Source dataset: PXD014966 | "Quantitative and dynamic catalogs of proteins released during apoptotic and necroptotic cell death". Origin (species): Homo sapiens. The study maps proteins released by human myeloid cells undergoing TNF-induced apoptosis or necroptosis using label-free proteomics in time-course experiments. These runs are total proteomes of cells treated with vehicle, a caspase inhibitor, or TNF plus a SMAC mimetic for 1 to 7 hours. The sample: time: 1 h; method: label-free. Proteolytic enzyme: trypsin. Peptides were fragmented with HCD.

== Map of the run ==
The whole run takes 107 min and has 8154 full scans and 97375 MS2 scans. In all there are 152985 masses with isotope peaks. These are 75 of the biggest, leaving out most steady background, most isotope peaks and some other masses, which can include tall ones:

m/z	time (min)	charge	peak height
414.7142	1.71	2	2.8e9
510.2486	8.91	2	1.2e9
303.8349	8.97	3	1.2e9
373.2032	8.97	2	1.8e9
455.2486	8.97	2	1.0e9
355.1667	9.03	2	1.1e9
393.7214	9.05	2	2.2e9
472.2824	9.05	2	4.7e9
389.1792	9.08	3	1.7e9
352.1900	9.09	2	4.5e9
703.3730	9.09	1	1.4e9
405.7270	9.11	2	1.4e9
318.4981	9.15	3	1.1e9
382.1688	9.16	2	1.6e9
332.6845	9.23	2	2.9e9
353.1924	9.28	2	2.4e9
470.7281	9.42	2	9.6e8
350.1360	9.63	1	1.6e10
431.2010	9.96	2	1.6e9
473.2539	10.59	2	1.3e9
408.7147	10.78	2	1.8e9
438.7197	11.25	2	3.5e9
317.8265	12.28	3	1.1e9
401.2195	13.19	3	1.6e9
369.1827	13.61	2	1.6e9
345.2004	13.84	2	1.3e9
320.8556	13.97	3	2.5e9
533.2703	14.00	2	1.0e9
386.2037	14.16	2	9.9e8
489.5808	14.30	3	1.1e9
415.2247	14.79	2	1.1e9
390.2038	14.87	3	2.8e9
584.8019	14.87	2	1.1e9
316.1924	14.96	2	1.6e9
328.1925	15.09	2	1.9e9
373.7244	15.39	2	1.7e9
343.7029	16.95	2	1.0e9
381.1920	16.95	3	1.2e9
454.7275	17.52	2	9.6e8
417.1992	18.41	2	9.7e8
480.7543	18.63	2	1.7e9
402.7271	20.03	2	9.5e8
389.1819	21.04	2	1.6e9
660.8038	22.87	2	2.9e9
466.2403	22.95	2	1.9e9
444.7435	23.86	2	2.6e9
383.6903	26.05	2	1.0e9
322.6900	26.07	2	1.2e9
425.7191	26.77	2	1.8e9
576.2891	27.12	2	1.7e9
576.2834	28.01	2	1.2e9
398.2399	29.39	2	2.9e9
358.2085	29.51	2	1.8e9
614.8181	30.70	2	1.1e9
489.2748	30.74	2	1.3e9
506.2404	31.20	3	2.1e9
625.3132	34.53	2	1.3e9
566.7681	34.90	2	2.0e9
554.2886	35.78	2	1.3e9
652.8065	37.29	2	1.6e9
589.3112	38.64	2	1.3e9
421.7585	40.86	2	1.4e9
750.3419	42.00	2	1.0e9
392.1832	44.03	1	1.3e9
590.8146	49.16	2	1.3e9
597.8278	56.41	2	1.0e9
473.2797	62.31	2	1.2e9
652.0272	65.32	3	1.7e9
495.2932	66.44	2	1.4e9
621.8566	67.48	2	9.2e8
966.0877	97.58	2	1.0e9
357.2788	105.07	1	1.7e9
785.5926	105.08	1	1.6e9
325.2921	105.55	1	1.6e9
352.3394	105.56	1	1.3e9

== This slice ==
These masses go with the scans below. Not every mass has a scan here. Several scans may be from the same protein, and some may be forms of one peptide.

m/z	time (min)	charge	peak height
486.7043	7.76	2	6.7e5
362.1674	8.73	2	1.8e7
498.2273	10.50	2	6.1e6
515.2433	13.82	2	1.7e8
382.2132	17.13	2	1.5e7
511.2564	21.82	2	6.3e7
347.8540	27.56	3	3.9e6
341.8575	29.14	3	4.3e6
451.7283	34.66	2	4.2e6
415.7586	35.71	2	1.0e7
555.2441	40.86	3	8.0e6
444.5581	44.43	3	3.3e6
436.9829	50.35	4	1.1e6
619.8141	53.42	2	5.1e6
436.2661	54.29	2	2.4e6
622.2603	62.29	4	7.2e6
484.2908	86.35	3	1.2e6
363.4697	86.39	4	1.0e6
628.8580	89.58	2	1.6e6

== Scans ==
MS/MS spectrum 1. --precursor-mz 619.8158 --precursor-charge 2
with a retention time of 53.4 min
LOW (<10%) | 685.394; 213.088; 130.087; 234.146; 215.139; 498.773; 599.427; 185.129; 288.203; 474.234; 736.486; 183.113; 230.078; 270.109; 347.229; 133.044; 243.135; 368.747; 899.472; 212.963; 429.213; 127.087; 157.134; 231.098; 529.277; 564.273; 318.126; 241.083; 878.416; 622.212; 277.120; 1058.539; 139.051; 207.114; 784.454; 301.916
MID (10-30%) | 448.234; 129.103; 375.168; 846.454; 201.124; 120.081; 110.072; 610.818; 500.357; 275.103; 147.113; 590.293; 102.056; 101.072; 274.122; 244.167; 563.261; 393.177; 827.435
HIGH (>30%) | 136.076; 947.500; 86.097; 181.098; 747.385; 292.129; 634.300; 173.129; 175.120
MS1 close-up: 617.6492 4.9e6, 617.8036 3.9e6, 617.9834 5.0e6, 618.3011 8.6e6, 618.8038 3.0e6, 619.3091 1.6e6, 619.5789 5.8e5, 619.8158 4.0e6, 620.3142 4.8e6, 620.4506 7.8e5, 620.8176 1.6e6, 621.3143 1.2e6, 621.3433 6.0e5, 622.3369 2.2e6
Matched peaks: 86.097 = imm. L/I | 101.072 = imm. Q | 133.044 = imm. C(cam) | 136.076 = imm. Y | 157.134 = int IA-CO | 173.129 = int TV-CO | 175.120 = y1 | 183.113 = int TV-H2O | 185.129 = int IA | 201.124 = int TV | 274.122 = b2-H2O | 275.103 = b2-NH3 | 292.129 = b2 | 318.126 = y2-NH3 | 375.168 = b3-H2O | 393.177 = b3 | 448.234 = y3 | 474.234 = b4-H2O | 529.277 = y9-H2O²⁺ | 563.261 = y4 | 634.300 = y5 | 747.385 = y6 | 846.454 = y7 | 947.500 = y8 | 1058.539 = y9-NH3
First choice: YQTVIADIC[+57.0215]R
Assignment confidence: confident, 99%
Source protein: Squalene synthase (FDFT1, P37268)

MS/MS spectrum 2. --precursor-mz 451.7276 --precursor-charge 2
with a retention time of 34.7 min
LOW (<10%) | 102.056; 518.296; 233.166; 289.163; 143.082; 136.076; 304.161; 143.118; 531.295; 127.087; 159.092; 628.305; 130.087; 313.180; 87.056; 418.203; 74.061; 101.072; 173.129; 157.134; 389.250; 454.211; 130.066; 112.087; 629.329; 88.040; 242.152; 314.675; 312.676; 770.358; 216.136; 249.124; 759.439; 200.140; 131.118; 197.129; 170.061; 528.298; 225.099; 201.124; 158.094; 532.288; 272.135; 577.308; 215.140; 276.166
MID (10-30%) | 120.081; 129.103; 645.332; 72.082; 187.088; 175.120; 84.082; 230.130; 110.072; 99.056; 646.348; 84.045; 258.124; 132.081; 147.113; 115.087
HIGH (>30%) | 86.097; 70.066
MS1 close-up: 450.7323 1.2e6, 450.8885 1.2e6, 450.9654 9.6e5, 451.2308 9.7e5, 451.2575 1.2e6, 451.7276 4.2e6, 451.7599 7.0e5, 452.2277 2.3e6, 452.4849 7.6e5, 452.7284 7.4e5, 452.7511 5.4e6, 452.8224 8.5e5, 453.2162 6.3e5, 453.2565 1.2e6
Matched peaks: 84.045 = imm. E-H2O | 86.097 = imm. L/I | 87.056 = imm. N | 102.056 = imm. E | 112.087 = imm. R-NH3 | 158.094 = y1-NH3 | 159.092 = imm. W | 175.120 = y1 | 230.130 = a2 | 258.124 = b2 | 272.135 = y2-NH3 | 289.163 = y2 | 418.203 = y3 | 531.295 = y4 | 628.305 = y5-NH3 | 645.332 = y5
First choice: AWNLENR
Assignment confidence: confident, 98%
Source protein: Phosphoglycerate mutase 1 (PGAM1, P18669)

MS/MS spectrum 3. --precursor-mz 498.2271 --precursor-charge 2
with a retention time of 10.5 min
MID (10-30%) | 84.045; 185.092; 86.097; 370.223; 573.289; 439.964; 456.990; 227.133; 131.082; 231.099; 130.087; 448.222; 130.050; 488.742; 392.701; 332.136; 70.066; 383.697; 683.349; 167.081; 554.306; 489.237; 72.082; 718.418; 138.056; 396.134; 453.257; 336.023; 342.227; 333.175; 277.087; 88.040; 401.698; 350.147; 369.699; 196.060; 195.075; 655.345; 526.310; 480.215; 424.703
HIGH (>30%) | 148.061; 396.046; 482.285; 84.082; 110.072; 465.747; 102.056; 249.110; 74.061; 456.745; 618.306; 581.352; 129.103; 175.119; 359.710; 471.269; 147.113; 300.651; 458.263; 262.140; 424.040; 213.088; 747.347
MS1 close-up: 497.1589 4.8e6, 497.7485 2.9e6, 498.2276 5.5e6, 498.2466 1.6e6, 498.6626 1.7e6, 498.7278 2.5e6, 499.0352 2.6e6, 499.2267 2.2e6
Matched peaks: 72.082 = imm. V | 74.061 = imm. T | 84.045 = imm. E-H2O | 102.056 = imm. E | 130.050 = y1-H2O | 148.061 = y1 | 227.133 = b4-H2O²⁺ | 231.099 = y2-H2O | 249.110 = y2 | 300.651 = b5-H2O²⁺ | 342.227 = a3 | 370.223 = b3 | 424.703 = b7²⁺ | 453.257 = b4-H2O | 471.269 = b4 | 554.306 = b5-CH4SO | 618.306 = b5 | 683.349 = b6-CH4SO | 747.347 = b6
First choice: RNVTM[+15.9949]ETE
Assignment confidence: confident, 99%
Source protein: Signal recognition particle 9 kDa protein (SRP9, P49458)

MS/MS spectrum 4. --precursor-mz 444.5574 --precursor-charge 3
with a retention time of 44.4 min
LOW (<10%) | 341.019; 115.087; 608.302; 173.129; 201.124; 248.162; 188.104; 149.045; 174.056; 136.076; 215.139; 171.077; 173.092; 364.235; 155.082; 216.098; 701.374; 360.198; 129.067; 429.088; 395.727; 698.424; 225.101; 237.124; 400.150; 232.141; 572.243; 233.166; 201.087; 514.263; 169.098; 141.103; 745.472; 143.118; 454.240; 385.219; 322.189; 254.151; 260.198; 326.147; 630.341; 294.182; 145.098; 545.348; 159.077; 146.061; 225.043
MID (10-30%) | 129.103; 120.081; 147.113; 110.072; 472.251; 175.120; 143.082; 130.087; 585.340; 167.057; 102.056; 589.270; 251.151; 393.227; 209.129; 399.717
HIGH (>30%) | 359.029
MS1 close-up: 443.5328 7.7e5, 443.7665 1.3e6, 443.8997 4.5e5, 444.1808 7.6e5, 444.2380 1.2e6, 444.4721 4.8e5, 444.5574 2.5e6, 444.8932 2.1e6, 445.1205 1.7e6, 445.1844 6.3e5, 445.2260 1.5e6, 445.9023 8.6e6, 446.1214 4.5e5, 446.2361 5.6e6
Matched peaks: 102.056 = imm. E | 110.072 = imm. H | 129.103 = y1-H2O | 130.087 = y1-NH3 | 147.113 = y1 | 188.104 = a2 | 216.098 = b2 | 248.162 = y2 | 326.147 = int SHT | 385.219 = y3 | 454.240 = y4-H2O | 472.251 = y4 | 514.263 = y8-H2O²⁺ | 585.340 = y5 | 698.424 = y6
First choice: NTAEW[+31.9898]LLSHTK
Assignment confidence: fairly confident, 85%
Source protein: Purine nucleoside phosphorylase (PNP, P00491)

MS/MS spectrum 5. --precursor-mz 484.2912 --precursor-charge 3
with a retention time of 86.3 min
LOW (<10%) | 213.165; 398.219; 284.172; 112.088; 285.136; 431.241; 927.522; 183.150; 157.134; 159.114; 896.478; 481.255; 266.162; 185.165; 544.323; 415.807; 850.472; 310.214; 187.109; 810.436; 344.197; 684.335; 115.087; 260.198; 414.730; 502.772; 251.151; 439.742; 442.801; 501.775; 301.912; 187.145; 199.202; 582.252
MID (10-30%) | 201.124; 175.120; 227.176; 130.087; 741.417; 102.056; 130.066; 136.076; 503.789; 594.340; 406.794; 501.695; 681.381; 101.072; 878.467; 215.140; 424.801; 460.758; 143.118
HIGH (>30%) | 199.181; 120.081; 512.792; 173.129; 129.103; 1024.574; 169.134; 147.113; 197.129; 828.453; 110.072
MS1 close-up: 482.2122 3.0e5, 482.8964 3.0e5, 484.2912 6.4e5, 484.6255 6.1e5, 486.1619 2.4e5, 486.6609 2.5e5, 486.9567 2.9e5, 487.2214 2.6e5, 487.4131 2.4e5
Matched peaks: 110.072 = imm. H | 120.081 = imm. F | 129.103 = y1-H2O | 130.087 = y1-NH3 | 147.113 = y1 | 169.134 = int VP-CO | 173.129 = int TV-CO | 187.145 = int IT-CO | 197.129 = int VP | 199.181 = a2 | 201.124 = int TV | 215.140 = int IT | 227.176 = b2 | 251.151 = int HL | 266.162 = y2-H2O | 284.172 = y2 | 285.136 = int FH | 310.214 = b3-H2O | 344.197 = int PVF | 398.219 = int FHL | 414.730 = y6²⁺ | 431.241 = y3 | 481.255 = int PVFH | 512.792 = y8²⁺ | 544.323 = y4 | 594.340 = int PVFHL | 681.381 = y5 | 828.453 = y6 | 927.522 = y7 | 1024.574 = y8
First choice: IITVPVFHLFHK
Assignment confidence: confident, 99%
Source protein: Dual E2 ubiquitin-conjugating enzyme/E3 ubiquitin-protein ligase BIRC6 (BIRC6, Q9NR09)

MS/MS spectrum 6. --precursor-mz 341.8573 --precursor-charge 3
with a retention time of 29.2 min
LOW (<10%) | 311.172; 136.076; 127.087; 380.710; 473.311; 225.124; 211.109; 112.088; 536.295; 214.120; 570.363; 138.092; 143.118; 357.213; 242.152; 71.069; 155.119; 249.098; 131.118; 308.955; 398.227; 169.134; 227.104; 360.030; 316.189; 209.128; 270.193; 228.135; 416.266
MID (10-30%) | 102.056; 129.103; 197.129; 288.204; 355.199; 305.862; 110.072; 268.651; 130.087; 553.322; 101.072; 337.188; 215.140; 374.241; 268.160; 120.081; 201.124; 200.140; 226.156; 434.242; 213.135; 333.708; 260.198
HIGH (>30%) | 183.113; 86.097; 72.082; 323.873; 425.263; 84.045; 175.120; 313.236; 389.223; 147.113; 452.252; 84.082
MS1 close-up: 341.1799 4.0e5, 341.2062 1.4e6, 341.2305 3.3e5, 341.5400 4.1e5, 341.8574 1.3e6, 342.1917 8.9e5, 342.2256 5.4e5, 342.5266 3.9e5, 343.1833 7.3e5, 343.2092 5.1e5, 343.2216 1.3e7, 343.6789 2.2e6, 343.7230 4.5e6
Matched peaks: 72.082 = imm. V | 84.045 = imm. E-H2O | 86.097 = imm. L/I | 101.072 = imm. Q | 102.056 = a1 | 110.072 = imm. H | 112.088 = imm. R-NH3 | 175.120 = y1 | 201.124 = a2 | 211.109 = b2-H2O | 213.135 = y3²⁺ | 268.651 = y4-NH3²⁺ | 270.193 = y2-H2O | 288.204 = y2 | 333.708 = y5²⁺ | 389.223 = y6-H2O²⁺ | 398.227 = y6²⁺ | 425.263 = y3 | 536.295 = y4-NH3 | 553.322 = y4
First choice: EVELQHLR
Assignment confidence: leaning, 65%
Other possibilities: EVELQHIR [doubtful, 35%]
Source protein: Golgin subfamily B member 1 (GOLGB1, Q14789) (or a close relative)

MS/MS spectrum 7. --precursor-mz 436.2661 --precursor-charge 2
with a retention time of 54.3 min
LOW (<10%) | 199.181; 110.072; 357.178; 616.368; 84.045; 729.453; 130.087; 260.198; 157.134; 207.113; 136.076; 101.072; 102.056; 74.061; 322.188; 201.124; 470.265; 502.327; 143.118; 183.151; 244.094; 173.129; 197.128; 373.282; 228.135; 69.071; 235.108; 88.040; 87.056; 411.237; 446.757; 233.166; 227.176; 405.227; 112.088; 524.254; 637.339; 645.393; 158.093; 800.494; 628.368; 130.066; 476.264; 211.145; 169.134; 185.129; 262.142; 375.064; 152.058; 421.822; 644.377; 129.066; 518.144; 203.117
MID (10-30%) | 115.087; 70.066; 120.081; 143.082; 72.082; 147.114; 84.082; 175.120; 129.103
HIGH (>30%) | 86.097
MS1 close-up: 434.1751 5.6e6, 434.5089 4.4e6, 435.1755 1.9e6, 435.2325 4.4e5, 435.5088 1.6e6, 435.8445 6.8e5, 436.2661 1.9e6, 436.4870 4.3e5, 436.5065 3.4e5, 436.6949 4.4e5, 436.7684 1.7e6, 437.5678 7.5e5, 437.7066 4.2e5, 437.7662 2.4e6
Matched peaks: 84.045 = imm. E-H2O | 84.082 = imm. K-NH3 | 86.097 = imm. L/I | 87.056 = imm. N | 102.056 = imm. E | 115.087 = a2 | 129.103 = y1-H2O | 130.087 = y1-NH3 | 143.082 = b2 | 147.114 = y1 | 157.134 = int AL-CO | 185.129 = int AL | 199.181 = int LL-CO | 227.176 = int LL | 228.135 = int LN | 244.094 = int NE | 260.198 = y2 | 357.178 = int LNE | 373.282 = y3 | 470.265 = int LNEL | 502.327 = y4 | 616.368 = y5 | 729.453 = y6 | 800.494 = y7
First choice: AALNELLK
Assignment confidence: confident, 99%
Source protein: Superkiller complex protein 3 (SKIC3, Q6PGP7)

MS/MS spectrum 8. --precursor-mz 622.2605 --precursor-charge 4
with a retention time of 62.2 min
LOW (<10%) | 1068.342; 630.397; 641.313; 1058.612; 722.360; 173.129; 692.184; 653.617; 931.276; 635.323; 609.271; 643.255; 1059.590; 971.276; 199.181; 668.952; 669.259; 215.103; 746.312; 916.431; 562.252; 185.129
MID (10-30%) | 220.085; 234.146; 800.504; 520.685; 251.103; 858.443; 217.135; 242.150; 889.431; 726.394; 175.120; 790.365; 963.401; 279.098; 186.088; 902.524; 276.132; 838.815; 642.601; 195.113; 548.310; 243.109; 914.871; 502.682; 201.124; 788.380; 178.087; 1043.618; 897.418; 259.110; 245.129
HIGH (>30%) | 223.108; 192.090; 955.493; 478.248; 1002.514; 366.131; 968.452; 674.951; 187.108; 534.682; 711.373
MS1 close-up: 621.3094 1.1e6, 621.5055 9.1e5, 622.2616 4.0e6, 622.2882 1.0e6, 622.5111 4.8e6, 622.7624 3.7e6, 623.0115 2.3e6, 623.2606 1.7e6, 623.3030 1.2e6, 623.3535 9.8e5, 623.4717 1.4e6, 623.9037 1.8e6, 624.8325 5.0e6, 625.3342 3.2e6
Matched peaks: 223.108 = a2 | 234.146 = y2 | 251.103 = b2 | 366.131 = b3 | 478.248 = y8²⁺ | 548.310 = y5 | 562.252 = b5 | 609.271 = int PFYSN | 711.373 = y6 | 858.443 = y7 | 955.493 = y8
First choice: SYDVPPPPM[+15.9949]EPDHPFYSNISK + an iron(III) ion in place of three protons (+52.911 Da) (site open)
Assignment confidence: tentative, 40%
Source protein: Phosphoglycerate mutase 1 (PGAM1, P18669) (or a close relative), if the peptide is right

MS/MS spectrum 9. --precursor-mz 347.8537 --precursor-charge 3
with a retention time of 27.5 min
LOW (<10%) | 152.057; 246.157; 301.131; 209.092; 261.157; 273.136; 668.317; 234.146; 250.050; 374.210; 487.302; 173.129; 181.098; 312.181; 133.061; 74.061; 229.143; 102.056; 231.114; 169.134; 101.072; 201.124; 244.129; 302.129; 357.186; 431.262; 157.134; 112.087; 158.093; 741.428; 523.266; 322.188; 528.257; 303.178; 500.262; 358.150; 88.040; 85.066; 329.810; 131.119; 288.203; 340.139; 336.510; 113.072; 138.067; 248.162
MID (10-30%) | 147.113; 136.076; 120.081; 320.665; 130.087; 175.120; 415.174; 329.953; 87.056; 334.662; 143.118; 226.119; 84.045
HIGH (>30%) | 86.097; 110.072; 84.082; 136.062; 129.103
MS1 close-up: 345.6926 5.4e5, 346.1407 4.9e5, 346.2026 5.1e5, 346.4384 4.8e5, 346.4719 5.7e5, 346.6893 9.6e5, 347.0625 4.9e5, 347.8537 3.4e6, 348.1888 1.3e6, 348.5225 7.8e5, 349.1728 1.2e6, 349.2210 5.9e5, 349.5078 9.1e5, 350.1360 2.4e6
Matched peaks: 74.061 = y1²⁺ | 84.082 = imm. K-NH3 | 86.097 = imm. L/I | 87.056 = imm. N | 110.072 = imm. H | 129.103 = y1-H2O | 130.087 = y1-NH3 | 136.076 = imm. Y | 147.113 = y1 | 244.129 = y2-NH3 | 261.157 = y2 | 273.136 = a2 | 301.131 = b2 | 334.662 = b7²⁺ | 340.139 = b3-H2O | 358.150 = b3 | 415.174 = b4 | 431.262 = y4 | 500.262 = a5 | 528.257 = b5 | 668.317 = b7 | 741.428 = y8
First choice: HYGGLT[-18.0106]GLNK
Assignment confidence: fairly confident, 90%
Source protein: Phosphoglycerate mutase 1 (PGAM1, P18669) (or a close relative)

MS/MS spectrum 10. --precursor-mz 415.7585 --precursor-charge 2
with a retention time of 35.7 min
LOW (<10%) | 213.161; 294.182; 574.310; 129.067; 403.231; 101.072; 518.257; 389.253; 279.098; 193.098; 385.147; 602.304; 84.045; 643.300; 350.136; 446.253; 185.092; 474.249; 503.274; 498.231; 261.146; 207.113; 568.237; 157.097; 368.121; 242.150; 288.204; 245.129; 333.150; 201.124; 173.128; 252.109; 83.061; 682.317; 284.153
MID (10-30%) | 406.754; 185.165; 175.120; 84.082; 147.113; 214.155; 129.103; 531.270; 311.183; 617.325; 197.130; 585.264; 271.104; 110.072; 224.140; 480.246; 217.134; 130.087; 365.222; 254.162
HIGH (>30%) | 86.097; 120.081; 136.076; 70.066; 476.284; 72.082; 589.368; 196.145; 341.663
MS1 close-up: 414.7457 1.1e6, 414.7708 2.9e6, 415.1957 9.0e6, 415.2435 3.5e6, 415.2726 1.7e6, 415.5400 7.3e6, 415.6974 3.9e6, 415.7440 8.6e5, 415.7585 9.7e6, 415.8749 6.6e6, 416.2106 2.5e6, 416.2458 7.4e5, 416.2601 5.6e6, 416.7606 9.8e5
Matched peaks: 84.045 = imm. Q-NH3 | 86.097 = imm. L/I | 101.072 = a1 | 175.120 = y1 | 214.155 = a2 | 224.140 = b2-H2O | 242.150 = b2 | 288.204 = y2 | 389.253 = y3 | 406.754 = precursor-H2O²⁺ | 476.284 = y4 | 589.368 = y5
First choice: QIISTIR
Assignment confidence: confident, 99%
Source protein: Squalene synthase (FDFT1, P37268)
Probably co-isolated: RPGYGAYDAFK (3+), giving 147.113 = y1 | 254.162 = b2 | 294.182 = y2 | 311.183 = b3 | 365.222 = y3 | 474.249 = b4 | 480.246 = y4 | 531.270 = b5 | 602.304 = b6

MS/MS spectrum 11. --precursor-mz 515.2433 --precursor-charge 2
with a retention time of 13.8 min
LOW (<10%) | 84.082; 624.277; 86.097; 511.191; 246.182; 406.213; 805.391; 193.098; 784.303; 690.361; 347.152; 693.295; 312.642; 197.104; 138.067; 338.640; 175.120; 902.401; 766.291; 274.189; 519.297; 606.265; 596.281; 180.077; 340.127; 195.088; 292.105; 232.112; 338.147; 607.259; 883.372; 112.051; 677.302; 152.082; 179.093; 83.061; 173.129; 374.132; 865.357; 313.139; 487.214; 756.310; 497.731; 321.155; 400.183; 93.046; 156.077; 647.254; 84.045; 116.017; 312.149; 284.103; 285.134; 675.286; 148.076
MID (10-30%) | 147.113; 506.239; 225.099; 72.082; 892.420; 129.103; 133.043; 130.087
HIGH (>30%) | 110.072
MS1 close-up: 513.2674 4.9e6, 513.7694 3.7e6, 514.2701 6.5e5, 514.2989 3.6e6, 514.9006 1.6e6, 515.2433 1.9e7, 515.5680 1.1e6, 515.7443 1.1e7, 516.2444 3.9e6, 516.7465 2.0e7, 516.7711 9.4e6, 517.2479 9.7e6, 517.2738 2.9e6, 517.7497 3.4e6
Matched peaks: 72.082 = imm. V | 84.082 = imm. K-NH3 | 86.097 = imm. L/I | 110.072 = imm. H | 129.103 = y1-H2O | 130.087 = y1-NH3 | 133.043 = imm. C(cam) | 147.113 = y1 | 197.104 = a2 | 225.099 = b2 | 246.182 = y2 | 312.642 = b6²⁺ | 340.127 = b3 | 374.132 = int SDGN | 400.183 = int DGNL | 406.213 = y3 | 506.239 = precursor-H2O²⁺ | 511.191 = b5 | 519.297 = y4 | 596.281 = a6 | 606.265 = b6-H2O | 624.277 = b6 | 690.361 = y6 | 756.310 = a7 | 766.291 = b7-H2O | 784.303 = b7 | 805.391 = y7 | 865.357 = b8-H2O | 883.372 = b8 | 892.420 = y8
First choice: HSDGNLC[+57.0215]VK
Assignment confidence: confident, 99%
Source protein: Signal recognition particle 9 kDa protein (SRP9, P49458)

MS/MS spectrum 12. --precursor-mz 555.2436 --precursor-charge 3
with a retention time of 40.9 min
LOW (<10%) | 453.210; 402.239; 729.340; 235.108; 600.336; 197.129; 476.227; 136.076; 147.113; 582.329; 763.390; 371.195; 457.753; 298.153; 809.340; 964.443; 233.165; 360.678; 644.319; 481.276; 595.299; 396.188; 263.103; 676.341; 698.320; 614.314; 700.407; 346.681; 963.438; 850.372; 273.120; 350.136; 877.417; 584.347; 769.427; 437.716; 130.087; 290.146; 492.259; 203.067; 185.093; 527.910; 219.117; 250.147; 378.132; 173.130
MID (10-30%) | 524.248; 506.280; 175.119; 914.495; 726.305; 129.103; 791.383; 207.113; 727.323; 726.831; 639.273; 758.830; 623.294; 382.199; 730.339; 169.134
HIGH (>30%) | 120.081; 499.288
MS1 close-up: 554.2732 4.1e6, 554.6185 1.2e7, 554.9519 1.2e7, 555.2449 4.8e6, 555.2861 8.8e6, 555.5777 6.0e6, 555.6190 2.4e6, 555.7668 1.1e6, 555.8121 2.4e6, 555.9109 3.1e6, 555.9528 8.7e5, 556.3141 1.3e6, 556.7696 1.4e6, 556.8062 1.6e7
Matched peaks: 120.081 = imm. F | 136.076 = imm. Y | 175.119 = y1 | 273.120 = y2-NH3 | 290.146 = y2 | 350.136 = int DAY | 360.678 = b6²⁺ | 453.210 = y3 | 476.227 = b4 | 524.248 = y4 | 595.299 = a5 | 623.294 = b5 | 639.273 = y5 | 726.305 = y6 | 726.831 = y13-CH4SO²⁺ | 758.830 = y13²⁺ | 763.390 = a7 | 791.383 = b7 | 809.340 = y7-CH4SO
First choice: FGDRFPAM[+15.9949]SDAYDR
Assignment confidence: confident, 99%
Source protein: Purine nucleoside phosphorylase (PNP, P00491)
Probably co-isolated: LKGEATVSFDDPPSAK (3+), giving 147.113 = y1 | 402.239 = y4 | 499.288 = b5 | 600.336 = b6 | 614.314 = y6 | 729.340 = y7 | 963.438 = y9

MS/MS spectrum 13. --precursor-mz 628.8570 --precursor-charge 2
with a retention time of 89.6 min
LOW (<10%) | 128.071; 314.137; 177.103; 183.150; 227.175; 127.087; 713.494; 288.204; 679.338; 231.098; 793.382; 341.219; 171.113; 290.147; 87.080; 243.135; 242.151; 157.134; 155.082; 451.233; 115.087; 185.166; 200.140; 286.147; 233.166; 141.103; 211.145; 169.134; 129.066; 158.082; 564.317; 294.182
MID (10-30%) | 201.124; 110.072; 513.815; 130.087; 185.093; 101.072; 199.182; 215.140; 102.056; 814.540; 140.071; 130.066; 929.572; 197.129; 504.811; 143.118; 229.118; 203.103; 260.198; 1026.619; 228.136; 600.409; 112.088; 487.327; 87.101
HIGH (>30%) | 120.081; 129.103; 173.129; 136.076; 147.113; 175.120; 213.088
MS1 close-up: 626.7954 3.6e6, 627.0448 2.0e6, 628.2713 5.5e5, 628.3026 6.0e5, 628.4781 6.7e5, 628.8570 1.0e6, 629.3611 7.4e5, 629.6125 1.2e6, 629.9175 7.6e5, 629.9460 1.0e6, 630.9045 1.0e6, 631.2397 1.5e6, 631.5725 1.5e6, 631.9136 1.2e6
Matched peaks: 102.056 = a1 | 129.103 = y1-H2O | 130.087 = y1-NH3 | 147.113 = y1 | 203.103 = a2 | 213.088 = b2-H2O | 231.098 = b2 | 260.198 = y2 | 314.137 = int TPD | 341.219 = int LLN | 487.327 = y4 | 504.811 = y9-H2O²⁺ | 513.815 = y9²⁺ | 600.409 = y5 | 713.494 = y6 | 814.540 = y7 | 929.572 = y8 | 1026.619 = y9
First choice: ETPDTLLNILK
Assignment confidence: confident, 99%
Source protein: Serine/threonine-protein kinase Nek3 (NEK3, P51956)

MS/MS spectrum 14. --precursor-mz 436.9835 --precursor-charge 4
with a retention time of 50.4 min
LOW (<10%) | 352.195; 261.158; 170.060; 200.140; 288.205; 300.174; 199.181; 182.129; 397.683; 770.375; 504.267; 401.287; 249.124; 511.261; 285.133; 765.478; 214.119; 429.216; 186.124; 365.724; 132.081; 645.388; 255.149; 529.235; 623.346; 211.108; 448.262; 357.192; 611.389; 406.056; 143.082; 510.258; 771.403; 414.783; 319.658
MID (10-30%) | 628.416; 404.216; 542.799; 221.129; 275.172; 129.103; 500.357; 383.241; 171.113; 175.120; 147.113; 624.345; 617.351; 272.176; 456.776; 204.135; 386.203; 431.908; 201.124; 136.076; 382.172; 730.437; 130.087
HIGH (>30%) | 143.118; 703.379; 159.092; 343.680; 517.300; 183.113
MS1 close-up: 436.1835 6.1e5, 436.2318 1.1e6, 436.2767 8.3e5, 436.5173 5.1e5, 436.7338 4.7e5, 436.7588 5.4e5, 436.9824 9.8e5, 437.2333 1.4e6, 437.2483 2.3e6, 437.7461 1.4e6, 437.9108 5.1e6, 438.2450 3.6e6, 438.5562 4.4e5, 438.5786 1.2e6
Matched peaks: 129.103 = y1-H2O | 130.087 = y1-NH3 | 147.113 = y1 | 186.124 = a3 | 204.135 = y2 | 214.119 = b3 | 511.261 = y15³⁺ | 770.375 = y7 | 771.403 = b16²⁺
First choice: GGVVAGNVAHILDSNHGK
Assignment confidence: tentative, 60%
Source protein: Superkiller complex protein 3 (SKIC3, Q6PGP7), if the peptide is right

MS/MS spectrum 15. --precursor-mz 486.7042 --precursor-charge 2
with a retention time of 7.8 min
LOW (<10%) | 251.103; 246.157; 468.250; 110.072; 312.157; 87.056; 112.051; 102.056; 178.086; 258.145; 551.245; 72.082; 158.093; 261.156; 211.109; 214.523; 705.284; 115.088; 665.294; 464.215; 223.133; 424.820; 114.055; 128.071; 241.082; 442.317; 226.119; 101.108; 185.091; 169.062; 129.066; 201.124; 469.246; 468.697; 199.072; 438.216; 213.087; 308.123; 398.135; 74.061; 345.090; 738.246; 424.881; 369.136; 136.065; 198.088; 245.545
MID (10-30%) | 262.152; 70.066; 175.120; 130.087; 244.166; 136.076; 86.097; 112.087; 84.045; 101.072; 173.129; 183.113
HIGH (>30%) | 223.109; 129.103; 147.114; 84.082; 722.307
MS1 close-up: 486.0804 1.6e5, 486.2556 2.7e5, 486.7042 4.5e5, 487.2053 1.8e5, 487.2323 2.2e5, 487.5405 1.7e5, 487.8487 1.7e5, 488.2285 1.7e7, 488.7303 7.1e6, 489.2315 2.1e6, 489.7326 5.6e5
Matched peaks: 87.056 = imm. N | 112.087 = imm. R-NH3 | 136.076 = imm. Y | 158.093 = y1-NH3 | 175.120 = y1 | 223.109 = a2 | 251.103 = b2 | 262.152 = y2 | 308.123 = b3 | 464.215 = y4 | 551.245 = y5 | 665.294 = y6 | 705.284 = y7-NH3 | 722.307 = y7
First choice: SYGNSSDSR
Assignment confidence: confident, 99%
Source protein: Selenoprotein K (SELENOK, Q9Y6D0)

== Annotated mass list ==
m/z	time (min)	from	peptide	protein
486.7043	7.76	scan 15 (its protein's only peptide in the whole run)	SYGNSSDSR	SELENOK (rests on one peptide)
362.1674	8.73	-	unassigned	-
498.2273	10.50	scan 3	RNVTM[+15.9949]ETE	SRP9
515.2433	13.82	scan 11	HSDGNLC[+57.0215]VK	SRP9
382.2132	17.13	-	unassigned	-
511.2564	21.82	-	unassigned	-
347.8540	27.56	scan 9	HYGGLT[-18.0106]GLNK	PGAM1 (or a close relative)
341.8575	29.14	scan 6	EVELQHLR (I or L uncertain)	GOLGB1 (or a close relative)
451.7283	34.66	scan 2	AWNLENR	PGAM1
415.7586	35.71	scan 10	QIISTIR	FDFT1
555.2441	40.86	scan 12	FGDRFPAM[+15.9949]SDAYDR	PNP
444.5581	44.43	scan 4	NTAEW[+31.9898]LLSHTK	PNP
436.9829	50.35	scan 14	GGVVAGNVAHILDSNHGK (uncertain)	SKIC3, if the peptide is right
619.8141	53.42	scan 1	YQTVIADIC[+57.0215]R	FDFT1
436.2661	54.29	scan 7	AALNELLK	SKIC3
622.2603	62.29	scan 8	SYDVPPPPM[+15.9949]EPDHPFYSNISK with an iron(III) ion in place of three protons (+52.911 Da); the site is not settled (only a guess)	PGAM1 (or a close relative), if the peptide is right
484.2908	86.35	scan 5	IITVPVFHLFHK	BIRC6
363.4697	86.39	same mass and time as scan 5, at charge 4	IITVPVFHLFHK	BIRC6
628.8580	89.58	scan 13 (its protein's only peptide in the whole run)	ETPDTLLNILK	NEK3 (rests on one peptide)

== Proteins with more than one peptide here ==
- Scans 1 and 10: 2 peptides of Squalene synthase (FDFT1, P37268). These scans cover residues 139-148 and 361-367 of its 417 residues.
- Scans 2 and 9: 2 peptides of Phosphoglycerate mutase 1 (PGAM1, P18669). These scans cover residues 15-21 and 91-100 of its 254 residues. 1 of the peptides could also come from a close relative. Scan 8 may belong here too.
- Scans 3 and 11: 2 peptides of Signal recognition particle 9 kDa protein (SRP9, P49458). These scans cover residues 33-41 and 79-86 of its 86 residues.
- Scans 4 and 12: 2 peptides of Purine nucleoside phosphorylase (PNP, P00491). These scans cover residues 12-22 and 155-168 of its 289 residues.